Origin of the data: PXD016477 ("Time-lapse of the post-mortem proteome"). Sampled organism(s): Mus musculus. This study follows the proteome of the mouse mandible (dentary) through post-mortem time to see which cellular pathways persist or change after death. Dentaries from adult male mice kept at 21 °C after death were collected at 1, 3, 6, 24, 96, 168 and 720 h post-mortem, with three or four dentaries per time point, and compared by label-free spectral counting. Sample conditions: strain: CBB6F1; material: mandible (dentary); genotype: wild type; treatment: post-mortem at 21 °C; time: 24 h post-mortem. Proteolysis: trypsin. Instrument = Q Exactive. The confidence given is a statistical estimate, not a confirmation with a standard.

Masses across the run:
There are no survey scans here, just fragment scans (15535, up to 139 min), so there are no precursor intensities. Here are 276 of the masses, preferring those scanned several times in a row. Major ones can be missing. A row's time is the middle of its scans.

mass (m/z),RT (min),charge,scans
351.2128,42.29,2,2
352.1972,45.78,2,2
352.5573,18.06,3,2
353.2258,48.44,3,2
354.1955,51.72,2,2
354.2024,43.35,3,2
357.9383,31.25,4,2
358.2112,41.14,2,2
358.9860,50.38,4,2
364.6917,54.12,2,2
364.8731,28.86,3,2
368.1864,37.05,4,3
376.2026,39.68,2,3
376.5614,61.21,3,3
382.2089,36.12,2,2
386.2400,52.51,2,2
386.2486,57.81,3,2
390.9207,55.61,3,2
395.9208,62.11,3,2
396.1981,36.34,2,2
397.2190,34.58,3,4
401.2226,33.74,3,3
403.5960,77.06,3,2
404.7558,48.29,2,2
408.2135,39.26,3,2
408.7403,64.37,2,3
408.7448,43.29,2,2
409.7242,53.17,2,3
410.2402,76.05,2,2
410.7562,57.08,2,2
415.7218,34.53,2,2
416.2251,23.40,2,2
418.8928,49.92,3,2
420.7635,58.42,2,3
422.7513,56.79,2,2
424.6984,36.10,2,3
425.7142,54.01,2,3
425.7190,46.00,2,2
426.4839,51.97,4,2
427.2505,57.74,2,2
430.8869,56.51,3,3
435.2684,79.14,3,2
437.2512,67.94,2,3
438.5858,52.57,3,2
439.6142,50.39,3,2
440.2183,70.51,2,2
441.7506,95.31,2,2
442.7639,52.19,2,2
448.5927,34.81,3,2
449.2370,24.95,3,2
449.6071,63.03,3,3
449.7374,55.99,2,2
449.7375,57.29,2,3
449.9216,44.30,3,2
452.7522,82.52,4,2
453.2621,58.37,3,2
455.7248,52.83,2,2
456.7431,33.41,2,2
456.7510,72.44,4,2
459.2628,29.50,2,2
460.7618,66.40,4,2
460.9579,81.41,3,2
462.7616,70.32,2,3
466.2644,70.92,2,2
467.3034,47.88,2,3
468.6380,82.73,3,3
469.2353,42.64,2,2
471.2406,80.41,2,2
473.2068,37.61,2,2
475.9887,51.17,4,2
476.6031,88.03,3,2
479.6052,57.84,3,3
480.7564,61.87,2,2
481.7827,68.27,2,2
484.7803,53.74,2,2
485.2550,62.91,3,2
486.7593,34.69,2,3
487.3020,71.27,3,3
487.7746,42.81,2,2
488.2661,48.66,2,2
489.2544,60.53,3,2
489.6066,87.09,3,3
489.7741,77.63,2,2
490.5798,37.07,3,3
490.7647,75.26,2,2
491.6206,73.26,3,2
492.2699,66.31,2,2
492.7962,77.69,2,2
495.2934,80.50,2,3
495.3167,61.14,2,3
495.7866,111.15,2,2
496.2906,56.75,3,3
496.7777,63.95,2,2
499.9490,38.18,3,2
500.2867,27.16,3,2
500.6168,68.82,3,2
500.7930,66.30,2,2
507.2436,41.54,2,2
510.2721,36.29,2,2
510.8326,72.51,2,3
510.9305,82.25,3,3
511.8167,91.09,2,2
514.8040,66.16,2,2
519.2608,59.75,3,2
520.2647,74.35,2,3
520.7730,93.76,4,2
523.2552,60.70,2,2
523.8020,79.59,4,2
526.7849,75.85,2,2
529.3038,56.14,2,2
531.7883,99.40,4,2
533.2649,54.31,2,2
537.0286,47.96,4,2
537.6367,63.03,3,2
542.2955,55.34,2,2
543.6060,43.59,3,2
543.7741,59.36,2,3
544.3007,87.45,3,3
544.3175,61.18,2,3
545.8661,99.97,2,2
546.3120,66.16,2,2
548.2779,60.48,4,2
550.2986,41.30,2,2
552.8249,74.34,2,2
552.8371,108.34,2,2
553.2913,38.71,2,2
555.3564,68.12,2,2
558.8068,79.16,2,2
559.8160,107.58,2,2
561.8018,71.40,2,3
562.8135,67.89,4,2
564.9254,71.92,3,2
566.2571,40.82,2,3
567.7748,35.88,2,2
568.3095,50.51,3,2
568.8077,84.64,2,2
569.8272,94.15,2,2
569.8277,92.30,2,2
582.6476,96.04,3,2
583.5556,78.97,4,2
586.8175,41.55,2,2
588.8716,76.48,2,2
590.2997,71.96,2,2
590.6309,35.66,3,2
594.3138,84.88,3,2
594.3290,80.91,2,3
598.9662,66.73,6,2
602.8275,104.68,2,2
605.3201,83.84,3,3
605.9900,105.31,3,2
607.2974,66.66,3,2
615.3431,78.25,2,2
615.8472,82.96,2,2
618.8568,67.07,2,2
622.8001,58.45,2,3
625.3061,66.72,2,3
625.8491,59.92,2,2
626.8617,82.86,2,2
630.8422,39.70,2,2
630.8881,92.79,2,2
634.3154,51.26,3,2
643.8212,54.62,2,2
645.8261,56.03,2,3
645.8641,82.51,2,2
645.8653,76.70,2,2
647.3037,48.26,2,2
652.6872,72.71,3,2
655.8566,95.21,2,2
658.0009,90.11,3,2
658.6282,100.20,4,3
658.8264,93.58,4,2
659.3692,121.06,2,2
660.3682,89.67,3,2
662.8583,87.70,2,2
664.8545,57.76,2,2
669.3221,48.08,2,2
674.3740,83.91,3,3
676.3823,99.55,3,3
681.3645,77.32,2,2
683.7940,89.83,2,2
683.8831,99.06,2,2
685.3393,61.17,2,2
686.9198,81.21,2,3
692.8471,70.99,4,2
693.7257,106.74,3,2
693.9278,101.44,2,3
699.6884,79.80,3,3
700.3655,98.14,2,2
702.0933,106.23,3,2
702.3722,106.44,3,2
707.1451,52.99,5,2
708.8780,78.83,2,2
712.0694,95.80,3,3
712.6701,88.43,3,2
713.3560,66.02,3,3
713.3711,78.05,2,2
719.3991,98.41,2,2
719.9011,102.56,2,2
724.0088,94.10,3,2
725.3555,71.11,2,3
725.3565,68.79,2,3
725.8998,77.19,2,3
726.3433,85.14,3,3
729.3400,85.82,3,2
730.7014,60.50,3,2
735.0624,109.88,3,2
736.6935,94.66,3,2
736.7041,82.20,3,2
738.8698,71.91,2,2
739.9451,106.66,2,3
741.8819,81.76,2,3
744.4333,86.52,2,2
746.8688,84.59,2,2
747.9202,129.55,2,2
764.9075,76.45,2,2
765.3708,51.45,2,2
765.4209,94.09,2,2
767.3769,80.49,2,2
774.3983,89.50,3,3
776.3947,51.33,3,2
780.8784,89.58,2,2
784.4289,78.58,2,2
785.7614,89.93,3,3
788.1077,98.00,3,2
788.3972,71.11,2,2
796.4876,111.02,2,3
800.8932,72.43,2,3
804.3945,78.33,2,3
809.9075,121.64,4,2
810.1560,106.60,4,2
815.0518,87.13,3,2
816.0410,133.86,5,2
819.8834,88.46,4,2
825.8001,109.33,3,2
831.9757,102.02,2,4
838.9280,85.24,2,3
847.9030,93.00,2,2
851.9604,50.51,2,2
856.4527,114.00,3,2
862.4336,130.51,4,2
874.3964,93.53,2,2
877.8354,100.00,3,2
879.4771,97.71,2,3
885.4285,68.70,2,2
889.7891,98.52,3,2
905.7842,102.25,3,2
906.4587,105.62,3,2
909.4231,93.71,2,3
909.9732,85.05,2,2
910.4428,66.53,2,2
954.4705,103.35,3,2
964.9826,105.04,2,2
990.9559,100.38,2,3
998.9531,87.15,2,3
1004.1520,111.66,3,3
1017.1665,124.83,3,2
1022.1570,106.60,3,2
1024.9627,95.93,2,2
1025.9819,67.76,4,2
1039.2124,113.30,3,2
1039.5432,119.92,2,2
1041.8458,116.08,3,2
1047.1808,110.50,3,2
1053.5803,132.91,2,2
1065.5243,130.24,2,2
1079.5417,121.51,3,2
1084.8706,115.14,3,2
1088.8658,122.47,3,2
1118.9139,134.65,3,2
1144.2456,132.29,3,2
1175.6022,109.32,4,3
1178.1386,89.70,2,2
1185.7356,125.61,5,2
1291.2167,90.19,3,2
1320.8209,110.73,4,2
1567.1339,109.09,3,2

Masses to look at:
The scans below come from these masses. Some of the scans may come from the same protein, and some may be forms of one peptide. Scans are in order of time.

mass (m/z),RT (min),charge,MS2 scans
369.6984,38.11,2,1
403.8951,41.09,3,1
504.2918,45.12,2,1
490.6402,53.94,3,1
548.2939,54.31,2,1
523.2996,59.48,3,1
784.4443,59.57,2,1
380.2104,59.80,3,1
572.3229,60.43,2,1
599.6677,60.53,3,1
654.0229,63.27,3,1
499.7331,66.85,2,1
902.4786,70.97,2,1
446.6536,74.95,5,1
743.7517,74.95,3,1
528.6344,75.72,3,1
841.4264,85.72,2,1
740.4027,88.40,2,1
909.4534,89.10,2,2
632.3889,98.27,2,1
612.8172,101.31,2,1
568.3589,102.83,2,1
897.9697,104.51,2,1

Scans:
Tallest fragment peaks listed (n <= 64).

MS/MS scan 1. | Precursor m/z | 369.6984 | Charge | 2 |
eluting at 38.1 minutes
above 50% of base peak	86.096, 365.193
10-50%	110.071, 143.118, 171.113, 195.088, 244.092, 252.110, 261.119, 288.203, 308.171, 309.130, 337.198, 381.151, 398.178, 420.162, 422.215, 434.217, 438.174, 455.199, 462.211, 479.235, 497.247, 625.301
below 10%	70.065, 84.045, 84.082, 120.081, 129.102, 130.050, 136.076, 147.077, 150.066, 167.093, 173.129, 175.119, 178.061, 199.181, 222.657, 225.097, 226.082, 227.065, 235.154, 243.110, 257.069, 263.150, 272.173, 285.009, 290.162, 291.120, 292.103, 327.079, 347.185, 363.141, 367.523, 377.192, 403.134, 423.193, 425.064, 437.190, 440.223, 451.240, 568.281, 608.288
Peptide candidates:
1. LGLGHNQ	99%
From: Biglycan (Bgn, P28653)
Assignments:
84.045  imm. Q-NH3
86.096  imm. L/I
110.071  imm. H
130.050  y1-NH3
143.118  a2
147.077  y1
167.093  int. GH-CO
171.113  b2
195.088  int. GH
243.110  y2-H2O
244.092  y2-NH3
252.110  int. HN
261.119  y2
308.171  int. LGH
309.130  int. GHN
365.193  int. GLGH
381.151  y3-NH3
398.178  y3
422.215  int. LGHN
437.190  y4-H2O
438.174  y4-NH3
455.199  y4
568.281  y5
625.301  y6

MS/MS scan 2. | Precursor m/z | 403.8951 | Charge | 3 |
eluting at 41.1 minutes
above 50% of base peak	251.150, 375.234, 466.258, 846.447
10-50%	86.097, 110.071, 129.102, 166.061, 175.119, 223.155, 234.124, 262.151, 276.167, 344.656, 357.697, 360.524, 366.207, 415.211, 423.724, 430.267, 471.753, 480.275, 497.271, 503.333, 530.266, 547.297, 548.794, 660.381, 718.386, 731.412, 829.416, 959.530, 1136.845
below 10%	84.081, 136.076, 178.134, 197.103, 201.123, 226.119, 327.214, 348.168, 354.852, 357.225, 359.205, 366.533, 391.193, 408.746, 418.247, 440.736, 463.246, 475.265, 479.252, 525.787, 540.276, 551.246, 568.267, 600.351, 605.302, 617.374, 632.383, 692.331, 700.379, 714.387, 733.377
Peptide candidates:
1. LHLDNNKLSR	99%
From: Biglycan (Bgn, P28653)
Assignments:
84.081  imm. K-NH3
86.097  imm. L/I
110.071  imm. H
175.119  y1
201.123  int. LS
223.155  a2
251.150  b2
262.151  y2
357.225  y3-H2O
357.697  y6-NH3 2+
366.207  y6 2+
375.234  y3
415.211  y7-NH3 2+
423.724  y7 2+
466.258  b8-NH3 2+
471.753  y8-NH3 2+
479.252  b4
480.275  y8 2+
503.333  y4
540.276  y9-NH3 2+
548.794  y9 2+
600.351  y5-NH3
617.374  y5
714.387  y6-NH3
731.412  y6
829.416  y7-NH3
846.447  y7
959.530  y8

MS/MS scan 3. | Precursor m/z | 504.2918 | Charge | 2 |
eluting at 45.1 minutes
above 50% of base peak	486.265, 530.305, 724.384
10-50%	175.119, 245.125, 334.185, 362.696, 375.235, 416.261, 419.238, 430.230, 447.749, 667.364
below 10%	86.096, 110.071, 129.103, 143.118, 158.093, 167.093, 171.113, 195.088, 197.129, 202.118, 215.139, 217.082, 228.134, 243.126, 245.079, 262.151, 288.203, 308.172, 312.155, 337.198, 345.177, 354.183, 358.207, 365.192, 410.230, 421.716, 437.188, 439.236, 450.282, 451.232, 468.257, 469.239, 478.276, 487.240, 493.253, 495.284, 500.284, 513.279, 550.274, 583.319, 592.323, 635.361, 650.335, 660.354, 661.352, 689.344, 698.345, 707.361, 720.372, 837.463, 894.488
Against scan 1, this peptide measures about 269.19 Da heavier. Shared peaks include that scan's b2. Moved by the same mass: that scan's y1 to 416.261 (y3 here), y2 to 530.305 (y4 here), y3 to 667.364 (y5 here), y4 to 724.384 (y6 here), y5 to 837.463 (y7 here).
Peptide candidates:
1. LGLGHNQIR	99%
From: Biglycan (Bgn, P28653)
Assignments:
86.096  imm. L/I
110.071  imm. H
143.118  a2
158.093  y1-NH3
167.093  int. GH-CO
171.113  b2
175.119  y1
195.088  int. GH
228.134  int. GLG
288.203  y2
308.172  int. LGH
334.185  y5 2+
354.183  y6-NH3 2+
362.696  y6 2+
365.192  int. GLGH
416.261  y3
419.238  y7 2+
437.188  int. GHNQ
439.236  y8-NH3 2+
447.749  y8 2+
450.282  a5
478.276  b5
493.253  int. HNQI
495.284  parent-H2O 2+
513.279  y4-NH3
530.305  y4
592.323  b6
650.335  y5-NH3
667.364  y5
707.361  y6-NH3
720.372  b7
724.384  y6
837.463  y7
894.488  y8

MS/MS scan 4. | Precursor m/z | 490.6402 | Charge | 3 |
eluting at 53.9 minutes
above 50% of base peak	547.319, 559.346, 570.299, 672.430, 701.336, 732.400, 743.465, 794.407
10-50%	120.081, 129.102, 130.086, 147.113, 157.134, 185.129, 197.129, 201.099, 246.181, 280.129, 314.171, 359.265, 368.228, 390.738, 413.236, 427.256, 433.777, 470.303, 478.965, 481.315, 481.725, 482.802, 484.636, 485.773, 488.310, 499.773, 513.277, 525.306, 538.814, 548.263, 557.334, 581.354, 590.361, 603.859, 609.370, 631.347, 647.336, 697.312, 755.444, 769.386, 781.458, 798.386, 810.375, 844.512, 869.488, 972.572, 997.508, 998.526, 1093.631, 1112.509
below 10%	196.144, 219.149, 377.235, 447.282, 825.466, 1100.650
Peptide candidates:
1. QIKKQTALAELVK	99%
From: Albumin (Alb, P07724)
Assignments:
129.102  y1-H2O
130.086  y1-NH3
147.113  y1
157.134  int. AL-CO
185.129  int. AL
246.181  y2
314.171  int. LAE
359.265  y3
390.738  b7-H2O 2+
413.236  int. AELV
427.256  int. LAEL
447.282  b8-H2O 2+
481.315  b4-NH3
482.802  b9-H2O 2+
484.636  parent-H2O 3+
488.310  y4
547.319  b10-H2O 2+
559.346  y5
603.859  b11-H2O 2+
609.370  b5-NH3
672.430  y6
743.465  y7
781.458  b7-NH3
844.512  y8
972.572  y9
1093.631  b10-H2O

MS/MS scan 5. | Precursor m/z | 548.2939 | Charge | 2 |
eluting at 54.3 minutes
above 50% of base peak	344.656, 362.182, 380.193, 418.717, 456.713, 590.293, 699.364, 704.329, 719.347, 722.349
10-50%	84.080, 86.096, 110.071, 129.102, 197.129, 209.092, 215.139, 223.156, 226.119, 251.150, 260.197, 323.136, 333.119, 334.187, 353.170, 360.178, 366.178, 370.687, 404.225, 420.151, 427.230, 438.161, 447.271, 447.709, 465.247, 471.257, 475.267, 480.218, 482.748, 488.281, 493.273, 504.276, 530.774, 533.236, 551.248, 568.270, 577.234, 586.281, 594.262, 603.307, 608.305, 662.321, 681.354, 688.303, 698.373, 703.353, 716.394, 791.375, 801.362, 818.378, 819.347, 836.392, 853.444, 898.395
Peptide candidates:
1. ELHLDNNKL	99%
From: Biglycan (Bgn, P28653) (or a close relative)
Assignments:
84.080  imm. K-NH3
86.096  imm. L/I
110.071  imm. H
215.139  a2
223.156  int. LH-CO
251.150  int. LH
260.197  y2
353.170  b6-NH3 2+
362.182  b3-H2O
366.178  int. HLD
380.193  b3
418.717  y7-NH3 2+
427.230  y7 2+
471.257  y4-NH3
475.267  b4-H2O
480.218  int. HLDN
482.748  b8 2+
488.281  y4
493.273  b4
586.281  y5-NH3
590.293  b5-H2O
603.307  y5
608.305  b5
698.373  y6-H2O
699.364  y6-NH3
704.329  b6-H2O
716.394  y6
722.349  b6
818.378  b7-H2O
836.392  b7
853.444  y7

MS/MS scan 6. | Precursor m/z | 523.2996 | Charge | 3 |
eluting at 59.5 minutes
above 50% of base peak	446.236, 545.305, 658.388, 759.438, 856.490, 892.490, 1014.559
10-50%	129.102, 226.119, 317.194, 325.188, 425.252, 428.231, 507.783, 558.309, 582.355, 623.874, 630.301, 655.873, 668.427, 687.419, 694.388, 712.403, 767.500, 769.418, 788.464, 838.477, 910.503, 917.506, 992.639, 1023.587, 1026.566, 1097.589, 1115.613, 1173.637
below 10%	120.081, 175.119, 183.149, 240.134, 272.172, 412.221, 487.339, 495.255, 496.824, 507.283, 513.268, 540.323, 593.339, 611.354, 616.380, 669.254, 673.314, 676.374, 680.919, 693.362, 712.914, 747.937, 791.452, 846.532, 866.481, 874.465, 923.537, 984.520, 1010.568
Peptide candidates:
1. KAPQVSTPTLVEAAR	99%
From: Albumin (Alb, P07724)
Assignments:
175.119  y1
226.119  int. PQ
317.194  y3
325.188  int. PQV
412.221  int. PQVS
425.252  b4
428.231  y4-H2O
446.236  y4
513.268  int. PQVST
545.305  y5
593.339  b6-H2O
611.354  b6
658.388  y6
676.374  y13-NH3 2+
694.388  b7-H2O
712.403  b7
759.438  y7
791.452  b8-H2O
838.477  y8-H2O
856.490  y8
892.490  b9-H2O
910.503  b9
1023.587  b10
1026.566  y10-H2O

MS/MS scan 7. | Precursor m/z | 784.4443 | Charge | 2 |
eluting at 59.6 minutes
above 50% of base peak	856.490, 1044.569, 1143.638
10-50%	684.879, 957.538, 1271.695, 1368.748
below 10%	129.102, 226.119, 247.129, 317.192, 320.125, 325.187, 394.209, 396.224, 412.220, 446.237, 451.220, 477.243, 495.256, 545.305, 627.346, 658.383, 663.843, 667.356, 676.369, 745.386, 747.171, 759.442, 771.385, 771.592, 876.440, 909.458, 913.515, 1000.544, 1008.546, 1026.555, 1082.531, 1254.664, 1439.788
Same neutral mass as scan 6, at another charge and at about the same time. Recurring here: that scan's y3, y4, y5, y6, y7 and y8.
Peptide candidates:
1. KAPQVSTPTLVEAAR	99%
From: Albumin (Alb, P07724)
Assignments:
226.119  int. PQ
317.192  y3
325.187  int. PQV
396.224  b8-H2O 2+
412.220  int. PQVS
446.237  y4
545.305  y5
627.346  y12-H2O 2+
658.383  y6
676.369  y13-NH3 2+
684.879  y13 2+
759.442  y7
856.490  y8
957.538  y9
1026.555  y10-H2O
1044.569  y10
1143.638  y11
1254.664  y12-NH3
1271.695  y12
1368.748  y13
1439.788  y14

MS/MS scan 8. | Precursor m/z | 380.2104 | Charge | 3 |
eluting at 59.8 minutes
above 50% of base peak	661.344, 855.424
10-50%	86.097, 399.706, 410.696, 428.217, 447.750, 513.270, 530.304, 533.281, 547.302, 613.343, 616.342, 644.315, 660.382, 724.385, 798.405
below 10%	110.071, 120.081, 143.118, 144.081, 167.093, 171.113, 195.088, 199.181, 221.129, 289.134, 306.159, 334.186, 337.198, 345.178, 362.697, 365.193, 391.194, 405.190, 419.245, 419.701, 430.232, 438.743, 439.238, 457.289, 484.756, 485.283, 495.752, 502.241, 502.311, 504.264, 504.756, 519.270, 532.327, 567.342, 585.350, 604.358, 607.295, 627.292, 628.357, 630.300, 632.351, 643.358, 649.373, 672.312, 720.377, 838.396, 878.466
Compared with scan 3, the neutral mass is about 131.04 Da heavier. Recurring here: that scan's b2 and b7. Shifted by that mass: scan 3's y1 to 306.159 (y2 here), y2 to 419.245 (y3 here), y3 to 547.302 (y4 here), y4 to 661.344 (y5 here), y5 to 798.405 (y6 here).
Peptide candidates:
1. LGLGHNQIRM	99%
From: Biglycan (Bgn, P28653)
Assignments:
86.097  imm. L/I
110.071  imm. H
143.118  a2
167.093  int. GH-CO
171.113  b2
195.088  int. GH
289.134  y2-NH3
306.159  y2
365.193  int. GLGH
391.194  y6-NH3 2+
399.706  y6 2+
419.245  y3
419.701  y7-NH3 2+
428.217  y7 2+
484.756  y8 2+
504.756  y9-NH3 2+
513.270  y9 2+
547.302  y4
644.315  y5-NH3
661.344  y5
720.377  b7
798.405  y6
838.396  y7-NH3
855.424  y7

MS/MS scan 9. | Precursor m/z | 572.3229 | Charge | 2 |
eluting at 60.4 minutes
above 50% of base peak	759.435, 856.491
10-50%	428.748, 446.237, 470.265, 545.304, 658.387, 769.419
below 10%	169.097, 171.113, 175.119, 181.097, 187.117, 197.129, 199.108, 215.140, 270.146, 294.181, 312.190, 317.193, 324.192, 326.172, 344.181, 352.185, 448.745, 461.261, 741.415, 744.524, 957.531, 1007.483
Against scan 7, the neutral mass is about 424.24 Da lighter. The peaks in common include that scan's y3, y4, y5, y6, y7, y8 and y9.
Peptide candidates:
1. VSTPTLVEAAR	99%
From: Albumin (Alb, P07724)
Assignments:
169.097  b2-H2O
171.113  int. TP-CO
175.119  y1
181.097  int. TP-H2O
197.129  int. TL-H2O
199.108  int. TP
215.140  int. TL
270.146  b3-H2O
294.181  int. PTL-H2O
312.190  int. PTL
317.193  y3
428.748  y8 2+
446.237  y4
470.265  y9-H2O 2+
545.304  y5
658.387  y6
759.435  y7
856.491  y8
957.531  y9

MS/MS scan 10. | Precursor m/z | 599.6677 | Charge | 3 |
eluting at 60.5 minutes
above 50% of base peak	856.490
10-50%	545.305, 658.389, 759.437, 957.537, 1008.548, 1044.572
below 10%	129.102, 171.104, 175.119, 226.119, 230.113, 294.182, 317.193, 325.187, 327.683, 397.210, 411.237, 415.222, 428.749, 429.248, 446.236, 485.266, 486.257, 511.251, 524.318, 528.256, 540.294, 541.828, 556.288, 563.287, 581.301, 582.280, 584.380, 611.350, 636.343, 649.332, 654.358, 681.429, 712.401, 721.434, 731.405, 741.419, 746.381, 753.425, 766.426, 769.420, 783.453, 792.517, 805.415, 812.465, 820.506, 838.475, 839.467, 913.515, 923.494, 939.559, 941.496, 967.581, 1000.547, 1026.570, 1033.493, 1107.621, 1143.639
Relative to scan 6, this peptide measures about 229.10 Da heavier. Shared peaks include that scan's y1, y3, y4, y5, y6, y7 and y8. Moved by the same mass: that scan's b4 to 654.358 (b6 here).
Peptide candidates:
1. TQKAPQVSTPTLVEAAR	99%
From: Albumin (Alb, P07724)
Assignments:
175.119  y1
226.119  int. PQ
230.113  b2
317.193  y3
325.187  int. PQV
327.683  b6 2+
411.237  b4-H2O
428.749  y8 2+
429.248  b4
446.236  y4
545.305  y5
654.358  b6
658.389  y6
741.419  y7-H2O
753.425  b7
759.437  y7
838.475  y8-H2O
839.467  y8-NH3
856.490  y8
923.494  b9-H2O
957.537  y9
1044.572  y10
1143.639  y11

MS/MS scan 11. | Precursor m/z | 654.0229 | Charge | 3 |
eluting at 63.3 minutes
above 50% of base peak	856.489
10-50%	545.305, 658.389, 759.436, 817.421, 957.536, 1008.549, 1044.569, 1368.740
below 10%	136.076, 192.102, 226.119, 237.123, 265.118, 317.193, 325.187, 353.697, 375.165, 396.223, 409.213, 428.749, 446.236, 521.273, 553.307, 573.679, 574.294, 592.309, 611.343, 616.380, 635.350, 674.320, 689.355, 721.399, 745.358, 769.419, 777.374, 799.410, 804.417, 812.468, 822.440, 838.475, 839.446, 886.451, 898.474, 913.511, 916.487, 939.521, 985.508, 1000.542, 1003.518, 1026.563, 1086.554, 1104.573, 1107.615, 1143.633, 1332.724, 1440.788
Compared with scan 10, this peptide measures about 163.07 Da heavier. The peaks in common include scan 10's y5, y6, y7, y8, y8 2+, y9, y10 and y11. Moved by the same mass, divided by the ion's charge: scan 10's b4 to 592.309 (b5 here), b6 to 817.421 (b7 here), b6 2+ to 409.213 (b7 2+ here), b7 to 916.487 (b8 here).
Peptide candidates:
1. YTQKAPQVSTPTLVEAAR	99%
From: Albumin (Alb, P07724)
Assignments:
136.076  imm. Y
226.119  int. PQ
237.123  a2
265.118  b2
317.193  y3
325.187  int. PQV
375.165  b3-H2O
396.223  int. APQV
409.213  b7 2+
428.749  y8 2+
446.236  y4
521.273  b4
545.305  y5
574.294  b5-H2O
592.309  b5
611.343  int. PTLVEA
658.389  y6
759.436  y7
799.410  b7-H2O
817.421  b7
822.440  b15 2+
838.475  y8-H2O
856.489  y8
898.474  b8-H2O
916.487  b8
939.521  y9-H2O
957.536  y9
985.508  b9-H2O
1003.518  b9
1026.563  y10-H2O
1044.569  y10
1086.554  b10-H2O
1104.573  b10
1143.633  y11
1368.740  y13

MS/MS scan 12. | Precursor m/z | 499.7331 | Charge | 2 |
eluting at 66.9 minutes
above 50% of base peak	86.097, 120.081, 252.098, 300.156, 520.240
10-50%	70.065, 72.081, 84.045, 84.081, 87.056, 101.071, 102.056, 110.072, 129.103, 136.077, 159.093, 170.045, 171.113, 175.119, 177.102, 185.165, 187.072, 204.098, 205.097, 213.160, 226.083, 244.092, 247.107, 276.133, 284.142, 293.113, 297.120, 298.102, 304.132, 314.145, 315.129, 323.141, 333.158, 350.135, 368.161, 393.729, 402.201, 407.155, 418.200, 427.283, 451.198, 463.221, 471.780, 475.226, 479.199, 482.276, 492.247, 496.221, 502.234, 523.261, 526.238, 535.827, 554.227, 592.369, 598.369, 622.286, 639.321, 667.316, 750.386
Peptide candidates:
1. LGEYGFQNA	99%
From: Albumin (Alb, P07724)
Assignments:
84.045  imm. E-H2O
86.097  imm. L/I
87.056  imm. N
101.071  imm. Q
102.056  imm. E
120.081  imm. F
136.077  imm. Y
171.113  b2
187.072  y2-NH3
204.098  y2
300.156  b3
314.145  y3-H2O
315.129  y3-NH3
333.158  int. GFQ
350.135  int. GEY
368.161  int. YGF
407.155  int. GEYG
463.221  b4
492.247  a5
496.221  int. YGFQ
502.234  b5-H2O
520.240  b5
667.316  b6

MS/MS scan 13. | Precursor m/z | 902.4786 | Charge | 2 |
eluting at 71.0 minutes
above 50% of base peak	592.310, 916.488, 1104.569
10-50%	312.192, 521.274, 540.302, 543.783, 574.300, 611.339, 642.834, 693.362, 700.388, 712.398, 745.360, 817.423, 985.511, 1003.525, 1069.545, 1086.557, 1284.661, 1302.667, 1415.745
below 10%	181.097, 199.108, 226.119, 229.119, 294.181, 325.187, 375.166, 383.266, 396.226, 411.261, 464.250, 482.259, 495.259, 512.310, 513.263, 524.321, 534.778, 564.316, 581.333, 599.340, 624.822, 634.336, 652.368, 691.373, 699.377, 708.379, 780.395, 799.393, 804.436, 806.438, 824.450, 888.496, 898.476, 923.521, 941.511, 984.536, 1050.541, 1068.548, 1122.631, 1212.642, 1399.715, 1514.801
Against scan 11, this peptide measures about 156.10 Da lighter. Shared peaks include scan 11's b4, b5, b7, b8, b9 and b10. Moved by the same mass: scan 11's y8 to 700.388 (y7 here), y13 to 1212.642 (y12 here).
Peptide candidates:
1. YTQKAPQVSTPTLVEAA	99%
From: Albumin (Alb, P07724)
Assignments:
181.097  int. TP-H2O
199.108  int. TP
226.119  int. PQ
229.119  int. VE
294.181  int. PTL-H2O
312.192  int. PTL
325.187  int. PQV
375.166  b3-H2O
396.226  int. APQV
411.261  int. PTLV
513.263  int. PQVST
521.274  b4
540.302  int. PTLVE
543.783  b10-H2O 2+
564.316  a5
574.300  b5-H2O
592.310  b5
611.339  int. PTLVEA
642.834  b12-H2O 2+
699.377  b13-H2O 2+
700.388  y7
708.379  b13 2+
817.423  b7
888.496  a8
898.476  b8-H2O
916.488  b8
985.511  b9-H2O
1003.525  b9
1086.557  b10-H2O
1104.569  b10
1212.642  y12
1284.661  b12-H2O
1302.667  b12
1415.745  b13
1514.801  b14

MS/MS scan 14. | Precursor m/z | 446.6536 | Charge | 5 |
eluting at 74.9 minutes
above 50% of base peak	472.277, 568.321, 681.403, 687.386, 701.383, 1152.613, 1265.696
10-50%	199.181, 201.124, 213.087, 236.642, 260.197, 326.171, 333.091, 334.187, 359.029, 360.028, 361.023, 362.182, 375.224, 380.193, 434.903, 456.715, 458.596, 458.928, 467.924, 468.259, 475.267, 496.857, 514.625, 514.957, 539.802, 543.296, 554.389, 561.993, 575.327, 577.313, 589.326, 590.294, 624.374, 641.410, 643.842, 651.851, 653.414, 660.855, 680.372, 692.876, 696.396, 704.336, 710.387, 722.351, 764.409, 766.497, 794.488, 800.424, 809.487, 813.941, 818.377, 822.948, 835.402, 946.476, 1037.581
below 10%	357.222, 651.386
Peptide candidates:
1. ELHLDNNKLSRVPAGLPDLK	90%
From: Biglycan (Bgn, P28653)
Assignments:
201.124  int. LS
213.087  int. PD
236.642  y4 2+
260.197  y2
326.171  int. LPD
357.222  int. LSR
362.182  b3-H2O
375.224  y3
380.193  b3
472.277  y4
475.267  b4-H2O
590.294  b5-H2O
624.374  y6-H2O
651.851  b11-H2O 2+
660.855  b11 2+
696.396  y7-NH3
701.383  b12-H2O 2+
704.336  b6-H2O
710.387  b12 2+
722.351  b6
813.941  b15-H2O 2+
818.377  b7-H2O
822.948  b15 2+
946.476  b8-H2O

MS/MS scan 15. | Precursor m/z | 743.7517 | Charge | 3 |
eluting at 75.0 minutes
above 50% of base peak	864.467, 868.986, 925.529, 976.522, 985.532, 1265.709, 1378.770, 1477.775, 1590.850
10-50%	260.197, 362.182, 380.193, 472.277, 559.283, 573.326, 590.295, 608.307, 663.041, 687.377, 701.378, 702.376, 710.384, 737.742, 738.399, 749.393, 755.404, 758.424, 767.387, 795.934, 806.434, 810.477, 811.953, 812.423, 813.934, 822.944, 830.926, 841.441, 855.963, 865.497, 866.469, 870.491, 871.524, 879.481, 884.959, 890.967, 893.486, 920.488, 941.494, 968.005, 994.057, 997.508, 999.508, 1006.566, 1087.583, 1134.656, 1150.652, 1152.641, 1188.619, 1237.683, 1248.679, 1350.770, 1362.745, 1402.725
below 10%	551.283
The same neutral mass as scan 14, at another charge and at about the same time. Shared peaks include that scan's b3, b12 2+, b15 2+, y2 and y4.
Peptide candidates:
1. ELHLDNNKLSRVPAGLPDLK	90%
From: Biglycan (Bgn, P28653)
Assignments:
260.197  y2
362.182  b3-H2O
380.193  b3
472.277  y4
551.283  int. PAGLPD
590.295  b5-H2O
608.307  b5
663.041  y18 3+
701.378  b12-H2O 2+
710.384  b12 2+
737.742  parent-H2O 3+
810.477  y8
813.934  b15-H2O 2+
822.944  b15 2+
868.986  y16 2+
879.481  b16 2+
925.529  y17 2+
976.522  b18-H2O 2+
985.532  b18 2+
994.057  y18 2+
1134.656  y11-H2O

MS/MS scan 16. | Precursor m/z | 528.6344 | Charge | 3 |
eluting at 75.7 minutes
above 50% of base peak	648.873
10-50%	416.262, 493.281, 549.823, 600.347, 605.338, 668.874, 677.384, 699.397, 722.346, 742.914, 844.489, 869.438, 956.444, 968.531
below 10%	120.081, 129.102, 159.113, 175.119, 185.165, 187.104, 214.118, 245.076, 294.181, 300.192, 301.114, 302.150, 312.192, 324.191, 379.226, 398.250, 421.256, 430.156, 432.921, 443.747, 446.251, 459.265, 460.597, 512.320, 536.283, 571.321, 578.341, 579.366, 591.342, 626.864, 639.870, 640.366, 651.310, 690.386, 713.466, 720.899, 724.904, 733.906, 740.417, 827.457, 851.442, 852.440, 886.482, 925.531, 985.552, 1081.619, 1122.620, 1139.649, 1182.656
Against scan 9, the neutral mass is about 440.25 Da heavier. The peaks in common include scan 9's y1. Shifted by that mass, divided by the ion's charge: scan 9's y4 to 886.482 (y8 here), y5 to 985.552 (y9 here), y8 2+ to 648.873 (y12 2+ here).
Peptide candidates:
1. VSTPTLVEAARNLGR	99%
From: Albumin (Alb, P07724)
Assignments:
159.113  a2
175.119  y1
294.181  int. PTL-H2O
312.192  int. PTL
379.226  y7 2+
432.921  y12 3+
443.747  y8 2+
459.265  y4
493.281  y9 2+
549.823  y10 2+
591.342  y11-H2O 2+
600.347  y11 2+
639.870  y12-H2O 2+
640.366  y12-NH3 2+
648.873  y12 2+
690.386  y13-H2O 2+
699.397  y13 2+
733.906  y14-H2O 2+
740.417  y7-NH3
742.914  y14 2+
827.457  b8
886.482  y8
968.531  y9-NH3
985.552  y9
1081.619  y10-NH3
1182.656  y11-NH3

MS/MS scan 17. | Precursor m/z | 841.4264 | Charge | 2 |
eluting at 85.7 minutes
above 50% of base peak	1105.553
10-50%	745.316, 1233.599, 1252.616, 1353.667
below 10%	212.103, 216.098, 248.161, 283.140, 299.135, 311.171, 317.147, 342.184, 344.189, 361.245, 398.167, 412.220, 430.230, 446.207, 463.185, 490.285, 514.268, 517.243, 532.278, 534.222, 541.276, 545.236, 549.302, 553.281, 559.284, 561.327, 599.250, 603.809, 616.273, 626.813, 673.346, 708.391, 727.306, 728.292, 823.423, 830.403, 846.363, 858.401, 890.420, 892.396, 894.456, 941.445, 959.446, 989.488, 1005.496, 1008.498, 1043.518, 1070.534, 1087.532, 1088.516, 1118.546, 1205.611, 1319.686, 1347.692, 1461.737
Peptide candidates:
1. LSQTFPNADFAEITK	99%
From: Albumin (Alb, P07724)
Assignments:
212.103  int. PN
216.098  int. SQ
248.161  y2
283.140  int. PNA
299.135  int. SQT-H2O
311.171  b3-H2O
317.147  int. SQT
361.245  y3
398.167  int. PNAD
430.230  b4
463.185  int. DFAE
490.285  y4
545.236  int. PNADF
553.281  y10 2+
559.284  b5-H2O
561.327  y5
616.273  int. PNADFA
626.813  y11 2+
708.391  y6
823.423  y7
894.456  y8
1008.498  y9
1087.532  y10-H2O
1088.516  y10-NH3
1105.553  y10
1252.616  y11
1353.667  y12

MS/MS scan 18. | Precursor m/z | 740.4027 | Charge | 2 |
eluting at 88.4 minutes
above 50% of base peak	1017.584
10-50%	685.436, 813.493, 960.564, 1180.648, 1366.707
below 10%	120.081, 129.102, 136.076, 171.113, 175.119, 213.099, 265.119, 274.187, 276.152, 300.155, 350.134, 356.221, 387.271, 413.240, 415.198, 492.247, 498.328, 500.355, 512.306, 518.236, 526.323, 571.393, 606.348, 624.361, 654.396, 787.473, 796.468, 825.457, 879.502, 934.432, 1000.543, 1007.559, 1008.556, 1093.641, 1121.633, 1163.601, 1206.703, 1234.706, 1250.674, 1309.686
Compared with scan 12, this peptide measures about 481.34 Da heavier. Recurring here: scan 12's b2 and b3. Moved by the same mass: that scan's y2 to 685.436 (y6 here).
Peptide candidates:
1. LGEYGFQNAILVR	99%
From: Albumin (Alb, P07724)
Assignments:
120.081  imm. F
136.076  imm. Y
171.113  b2
175.119  y1
274.187  y2
300.155  b3
350.134  int. GEY
387.271  y3
500.355  y4
571.393  y5
685.436  y6
796.468  y7-NH3
813.493  y7
960.564  y8
1017.584  y9
1180.648  y10
1309.686  y11
1366.707  y12

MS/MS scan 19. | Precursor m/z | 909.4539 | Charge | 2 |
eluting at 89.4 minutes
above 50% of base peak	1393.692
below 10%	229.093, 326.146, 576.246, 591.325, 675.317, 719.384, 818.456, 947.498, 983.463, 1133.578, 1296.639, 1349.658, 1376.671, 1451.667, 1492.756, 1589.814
Peptide candidates:
1. NNPVPYWEVQPATFR	99%
From: Biglycan (Bgn, P28653)
Assignments:
229.093  b2
326.146  b3
576.246  int. PYWE
591.325  y5
675.317  int. PYWEV
719.384  y6
818.456  y7
947.498  y8
1133.578  y9
1296.639  y10
1376.671  y11-NH3
1393.692  y11
1492.756  y12
1589.814  y13

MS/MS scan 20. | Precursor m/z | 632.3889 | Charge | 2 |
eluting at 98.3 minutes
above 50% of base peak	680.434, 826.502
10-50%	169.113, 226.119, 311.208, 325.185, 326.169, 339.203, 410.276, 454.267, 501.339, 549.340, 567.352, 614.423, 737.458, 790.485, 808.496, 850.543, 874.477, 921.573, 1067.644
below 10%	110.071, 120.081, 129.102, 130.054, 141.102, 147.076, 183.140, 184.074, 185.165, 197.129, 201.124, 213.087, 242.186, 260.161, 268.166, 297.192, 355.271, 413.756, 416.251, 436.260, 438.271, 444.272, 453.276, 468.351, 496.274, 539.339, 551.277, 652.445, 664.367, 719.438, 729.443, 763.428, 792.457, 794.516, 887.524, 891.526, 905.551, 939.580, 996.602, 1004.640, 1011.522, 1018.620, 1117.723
Peptide candidates:
1. VPAGLPDLKLLQ	99%
From: Biglycan (Bgn, P28653)
Assignments:
147.076  y1
197.129  b2
226.119  int. PAG
260.161  y2
268.166  b3
297.192  a4
325.185  b4
326.169  int. LPD
339.203  int. PAGL
355.271  int. LKL
410.276  a5
413.756  y7 2+
438.271  b5
454.267  int. PDLK
468.351  int. LKLL
501.339  y4
567.352  int. PDLKL
614.423  y5
680.434  int. PDLKLL
729.443  y6
763.428  b8
808.496  y7-H2O
826.502  y7
891.526  b9
921.573  y8-H2O
939.580  y8
996.602  y9
1067.644  y10

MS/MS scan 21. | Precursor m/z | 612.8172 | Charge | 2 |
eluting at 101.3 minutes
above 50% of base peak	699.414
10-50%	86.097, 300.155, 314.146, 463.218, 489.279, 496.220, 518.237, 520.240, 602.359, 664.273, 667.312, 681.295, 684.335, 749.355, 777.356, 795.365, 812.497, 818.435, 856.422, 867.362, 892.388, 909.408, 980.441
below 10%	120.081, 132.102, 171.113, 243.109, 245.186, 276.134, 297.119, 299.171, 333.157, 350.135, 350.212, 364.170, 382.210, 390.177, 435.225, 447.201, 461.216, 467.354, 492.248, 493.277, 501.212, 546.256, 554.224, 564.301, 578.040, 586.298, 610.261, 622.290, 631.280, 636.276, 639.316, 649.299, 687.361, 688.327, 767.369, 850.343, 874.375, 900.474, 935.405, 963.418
Relative to scan 12, this peptide measures about 226.17 Da heavier. Shared peaks include that scan's b2, b3, b4, b5 and b6.
Peptide candidates:
1. LGEYGFQNAIL	80%
2. LGEYGFQNALI	20%
From: Albumin (Alb, P07724)
Assignments for the leading candidate:
86.097  imm. L/I
120.081  imm. F
132.102  y1
171.113  b2
245.186  y2
299.171  int. NAI
300.155  b3
314.146  int. QNA
333.157  int. GFQ
350.135  int. GEY
390.177  int. FQN
435.225  a4
447.201  int. GFQN
461.216  int. FQNA
463.218  b4
492.248  a5
496.220  int. YGFQ
520.240  b5
639.316  a6
649.299  b6-H2O
667.312  b6
767.369  a7
777.356  b7-H2O
795.365  b7
892.388  b8-NH3
909.408  b8
963.418  b9-NH3
980.441  b9

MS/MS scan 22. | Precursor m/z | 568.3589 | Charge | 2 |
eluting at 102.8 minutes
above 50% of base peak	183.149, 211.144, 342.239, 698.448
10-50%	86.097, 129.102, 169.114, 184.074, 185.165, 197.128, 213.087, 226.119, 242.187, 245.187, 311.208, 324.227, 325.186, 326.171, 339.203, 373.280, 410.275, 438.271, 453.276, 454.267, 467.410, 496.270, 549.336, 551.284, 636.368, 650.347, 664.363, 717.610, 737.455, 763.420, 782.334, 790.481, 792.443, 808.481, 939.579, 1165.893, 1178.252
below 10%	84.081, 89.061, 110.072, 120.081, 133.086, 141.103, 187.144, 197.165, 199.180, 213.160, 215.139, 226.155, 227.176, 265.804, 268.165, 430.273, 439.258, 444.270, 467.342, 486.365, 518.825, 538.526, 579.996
Against scan 20, the neutral mass is about 128.06 Da lighter. Shared peaks include that scan's b2, b3, b4, b5 and b8. Shifted by that mass: scan 20's y4 to 373.280 (y3 here), y5 to 486.365 (y4 here), y7 to 698.448 (y6 here), y10 to 939.579 (y9 here).
Peptide candidates:
1. VPAGLPDLKLL	99%
From: Biglycan (Bgn, P28653)
Assignments:
84.081  imm. K-NH3
86.097  imm. L/I
197.128  b2
226.119  int. PAG
227.176  y2-H2O
245.187  y2
268.165  b3
325.186  b4
326.171  int. LPD
339.203  int. PAGL
373.280  y3
410.275  a5
438.271  b5
439.258  int. LPDL
454.267  int. PDLK
486.365  y4
518.825  y10 2+
551.284  int. PAGLPD
650.347  b7
698.448  y6
763.420  b8
939.579  y9

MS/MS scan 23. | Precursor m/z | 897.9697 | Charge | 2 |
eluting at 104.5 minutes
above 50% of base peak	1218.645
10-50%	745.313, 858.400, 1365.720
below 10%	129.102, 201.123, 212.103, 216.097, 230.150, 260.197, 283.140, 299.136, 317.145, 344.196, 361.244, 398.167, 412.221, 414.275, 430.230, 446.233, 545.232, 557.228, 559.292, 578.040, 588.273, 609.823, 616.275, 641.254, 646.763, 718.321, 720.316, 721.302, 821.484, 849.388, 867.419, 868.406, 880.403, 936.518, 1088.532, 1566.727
Compared with scan 17, the neutral mass is about 113.09 Da heavier. Recurring here: that scan's b4. Moved by the same mass, divided by the ion's charge: scan 17's y2 to 361.244 (y3 here), y6 to 821.484 (y7 here), y7 to 936.518 (y8 here), y10 to 1218.645 (y11 here), y10 2+ to 609.823 (y11 2+ here).
Peptide candidates:
1. LSQTFPNADFAEITKL	90%
From: Albumin (Alb, P07724)
Assignments:
201.123  b2
212.103  int. PN
216.097  int. SQ
230.150  int. TK
260.197  y2
283.140  int. PNA
299.136  int. SQT-H2O
317.145  int. SQT
361.244  y3
398.167  int. PNAD
412.221  b4-H2O
430.230  b4
559.292  b5-H2O
609.823  y11 2+
616.275  int. PNADFA
821.484  y7
936.518  y8
1218.645  y11
1365.720  y12

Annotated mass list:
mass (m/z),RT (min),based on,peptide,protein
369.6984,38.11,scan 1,LGLGHNQ,Bgn
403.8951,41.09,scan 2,LHLDNNKLSR,Bgn
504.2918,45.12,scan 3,LGLGHNQIR,Bgn
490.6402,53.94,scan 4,QIKKQTALAELVK,Alb
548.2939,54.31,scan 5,ELHLDNNKL,Bgn (or a close relative)
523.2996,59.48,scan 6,KAPQVSTPTLVEAAR,Alb
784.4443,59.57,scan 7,KAPQVSTPTLVEAAR,Alb
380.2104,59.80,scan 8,LGLGHNQIRM,Bgn
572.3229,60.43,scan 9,VSTPTLVEAAR,Alb
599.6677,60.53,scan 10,TQKAPQVSTPTLVEAAR,Alb
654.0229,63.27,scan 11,YTQKAPQVSTPTLVEAAR,Alb
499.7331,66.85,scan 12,LGEYGFQNA,Alb
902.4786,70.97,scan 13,YTQKAPQVSTPTLVEAA,Alb
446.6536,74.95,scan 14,ELHLDNNKLSRVPAGLPDLK,Bgn
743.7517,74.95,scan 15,ELHLDNNKLSRVPAGLPDLK,Bgn
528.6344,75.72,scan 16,VSTPTLVEAARNLGR,Alb
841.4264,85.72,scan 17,LSQTFPNADFAEITK,Alb
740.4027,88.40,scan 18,LGEYGFQNAILVR,Alb
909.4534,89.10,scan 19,NNPVPYWEVQPATFR,Bgn
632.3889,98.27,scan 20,VPAGLPDLKLLQ,Bgn
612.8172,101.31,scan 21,LGEYGFQNAIL (I or L uncertain),Alb
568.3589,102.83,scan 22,VPAGLPDLKLL,Bgn
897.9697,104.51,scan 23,LSQTFPNADFAEITKL,Alb

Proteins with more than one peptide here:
- Scans 1, 2, 3, 5, 8, 14, 15, 19, 20 and 22: 9 peptides of Biglycan (Bgn, P28653). These scans cover residues 259-268, 282-304 and 340-354 of its 369 residues. 1 of the peptides could also come from a close relative.
- Scans 4, 6, 7, 9, 10, 11, 12, 13, 16, 17, 18, 21 and 23: 12 peptides of Albumin (Alb, P07724). These scans cover residues 243-258, 422-456 and 546-558 of its 608 residues.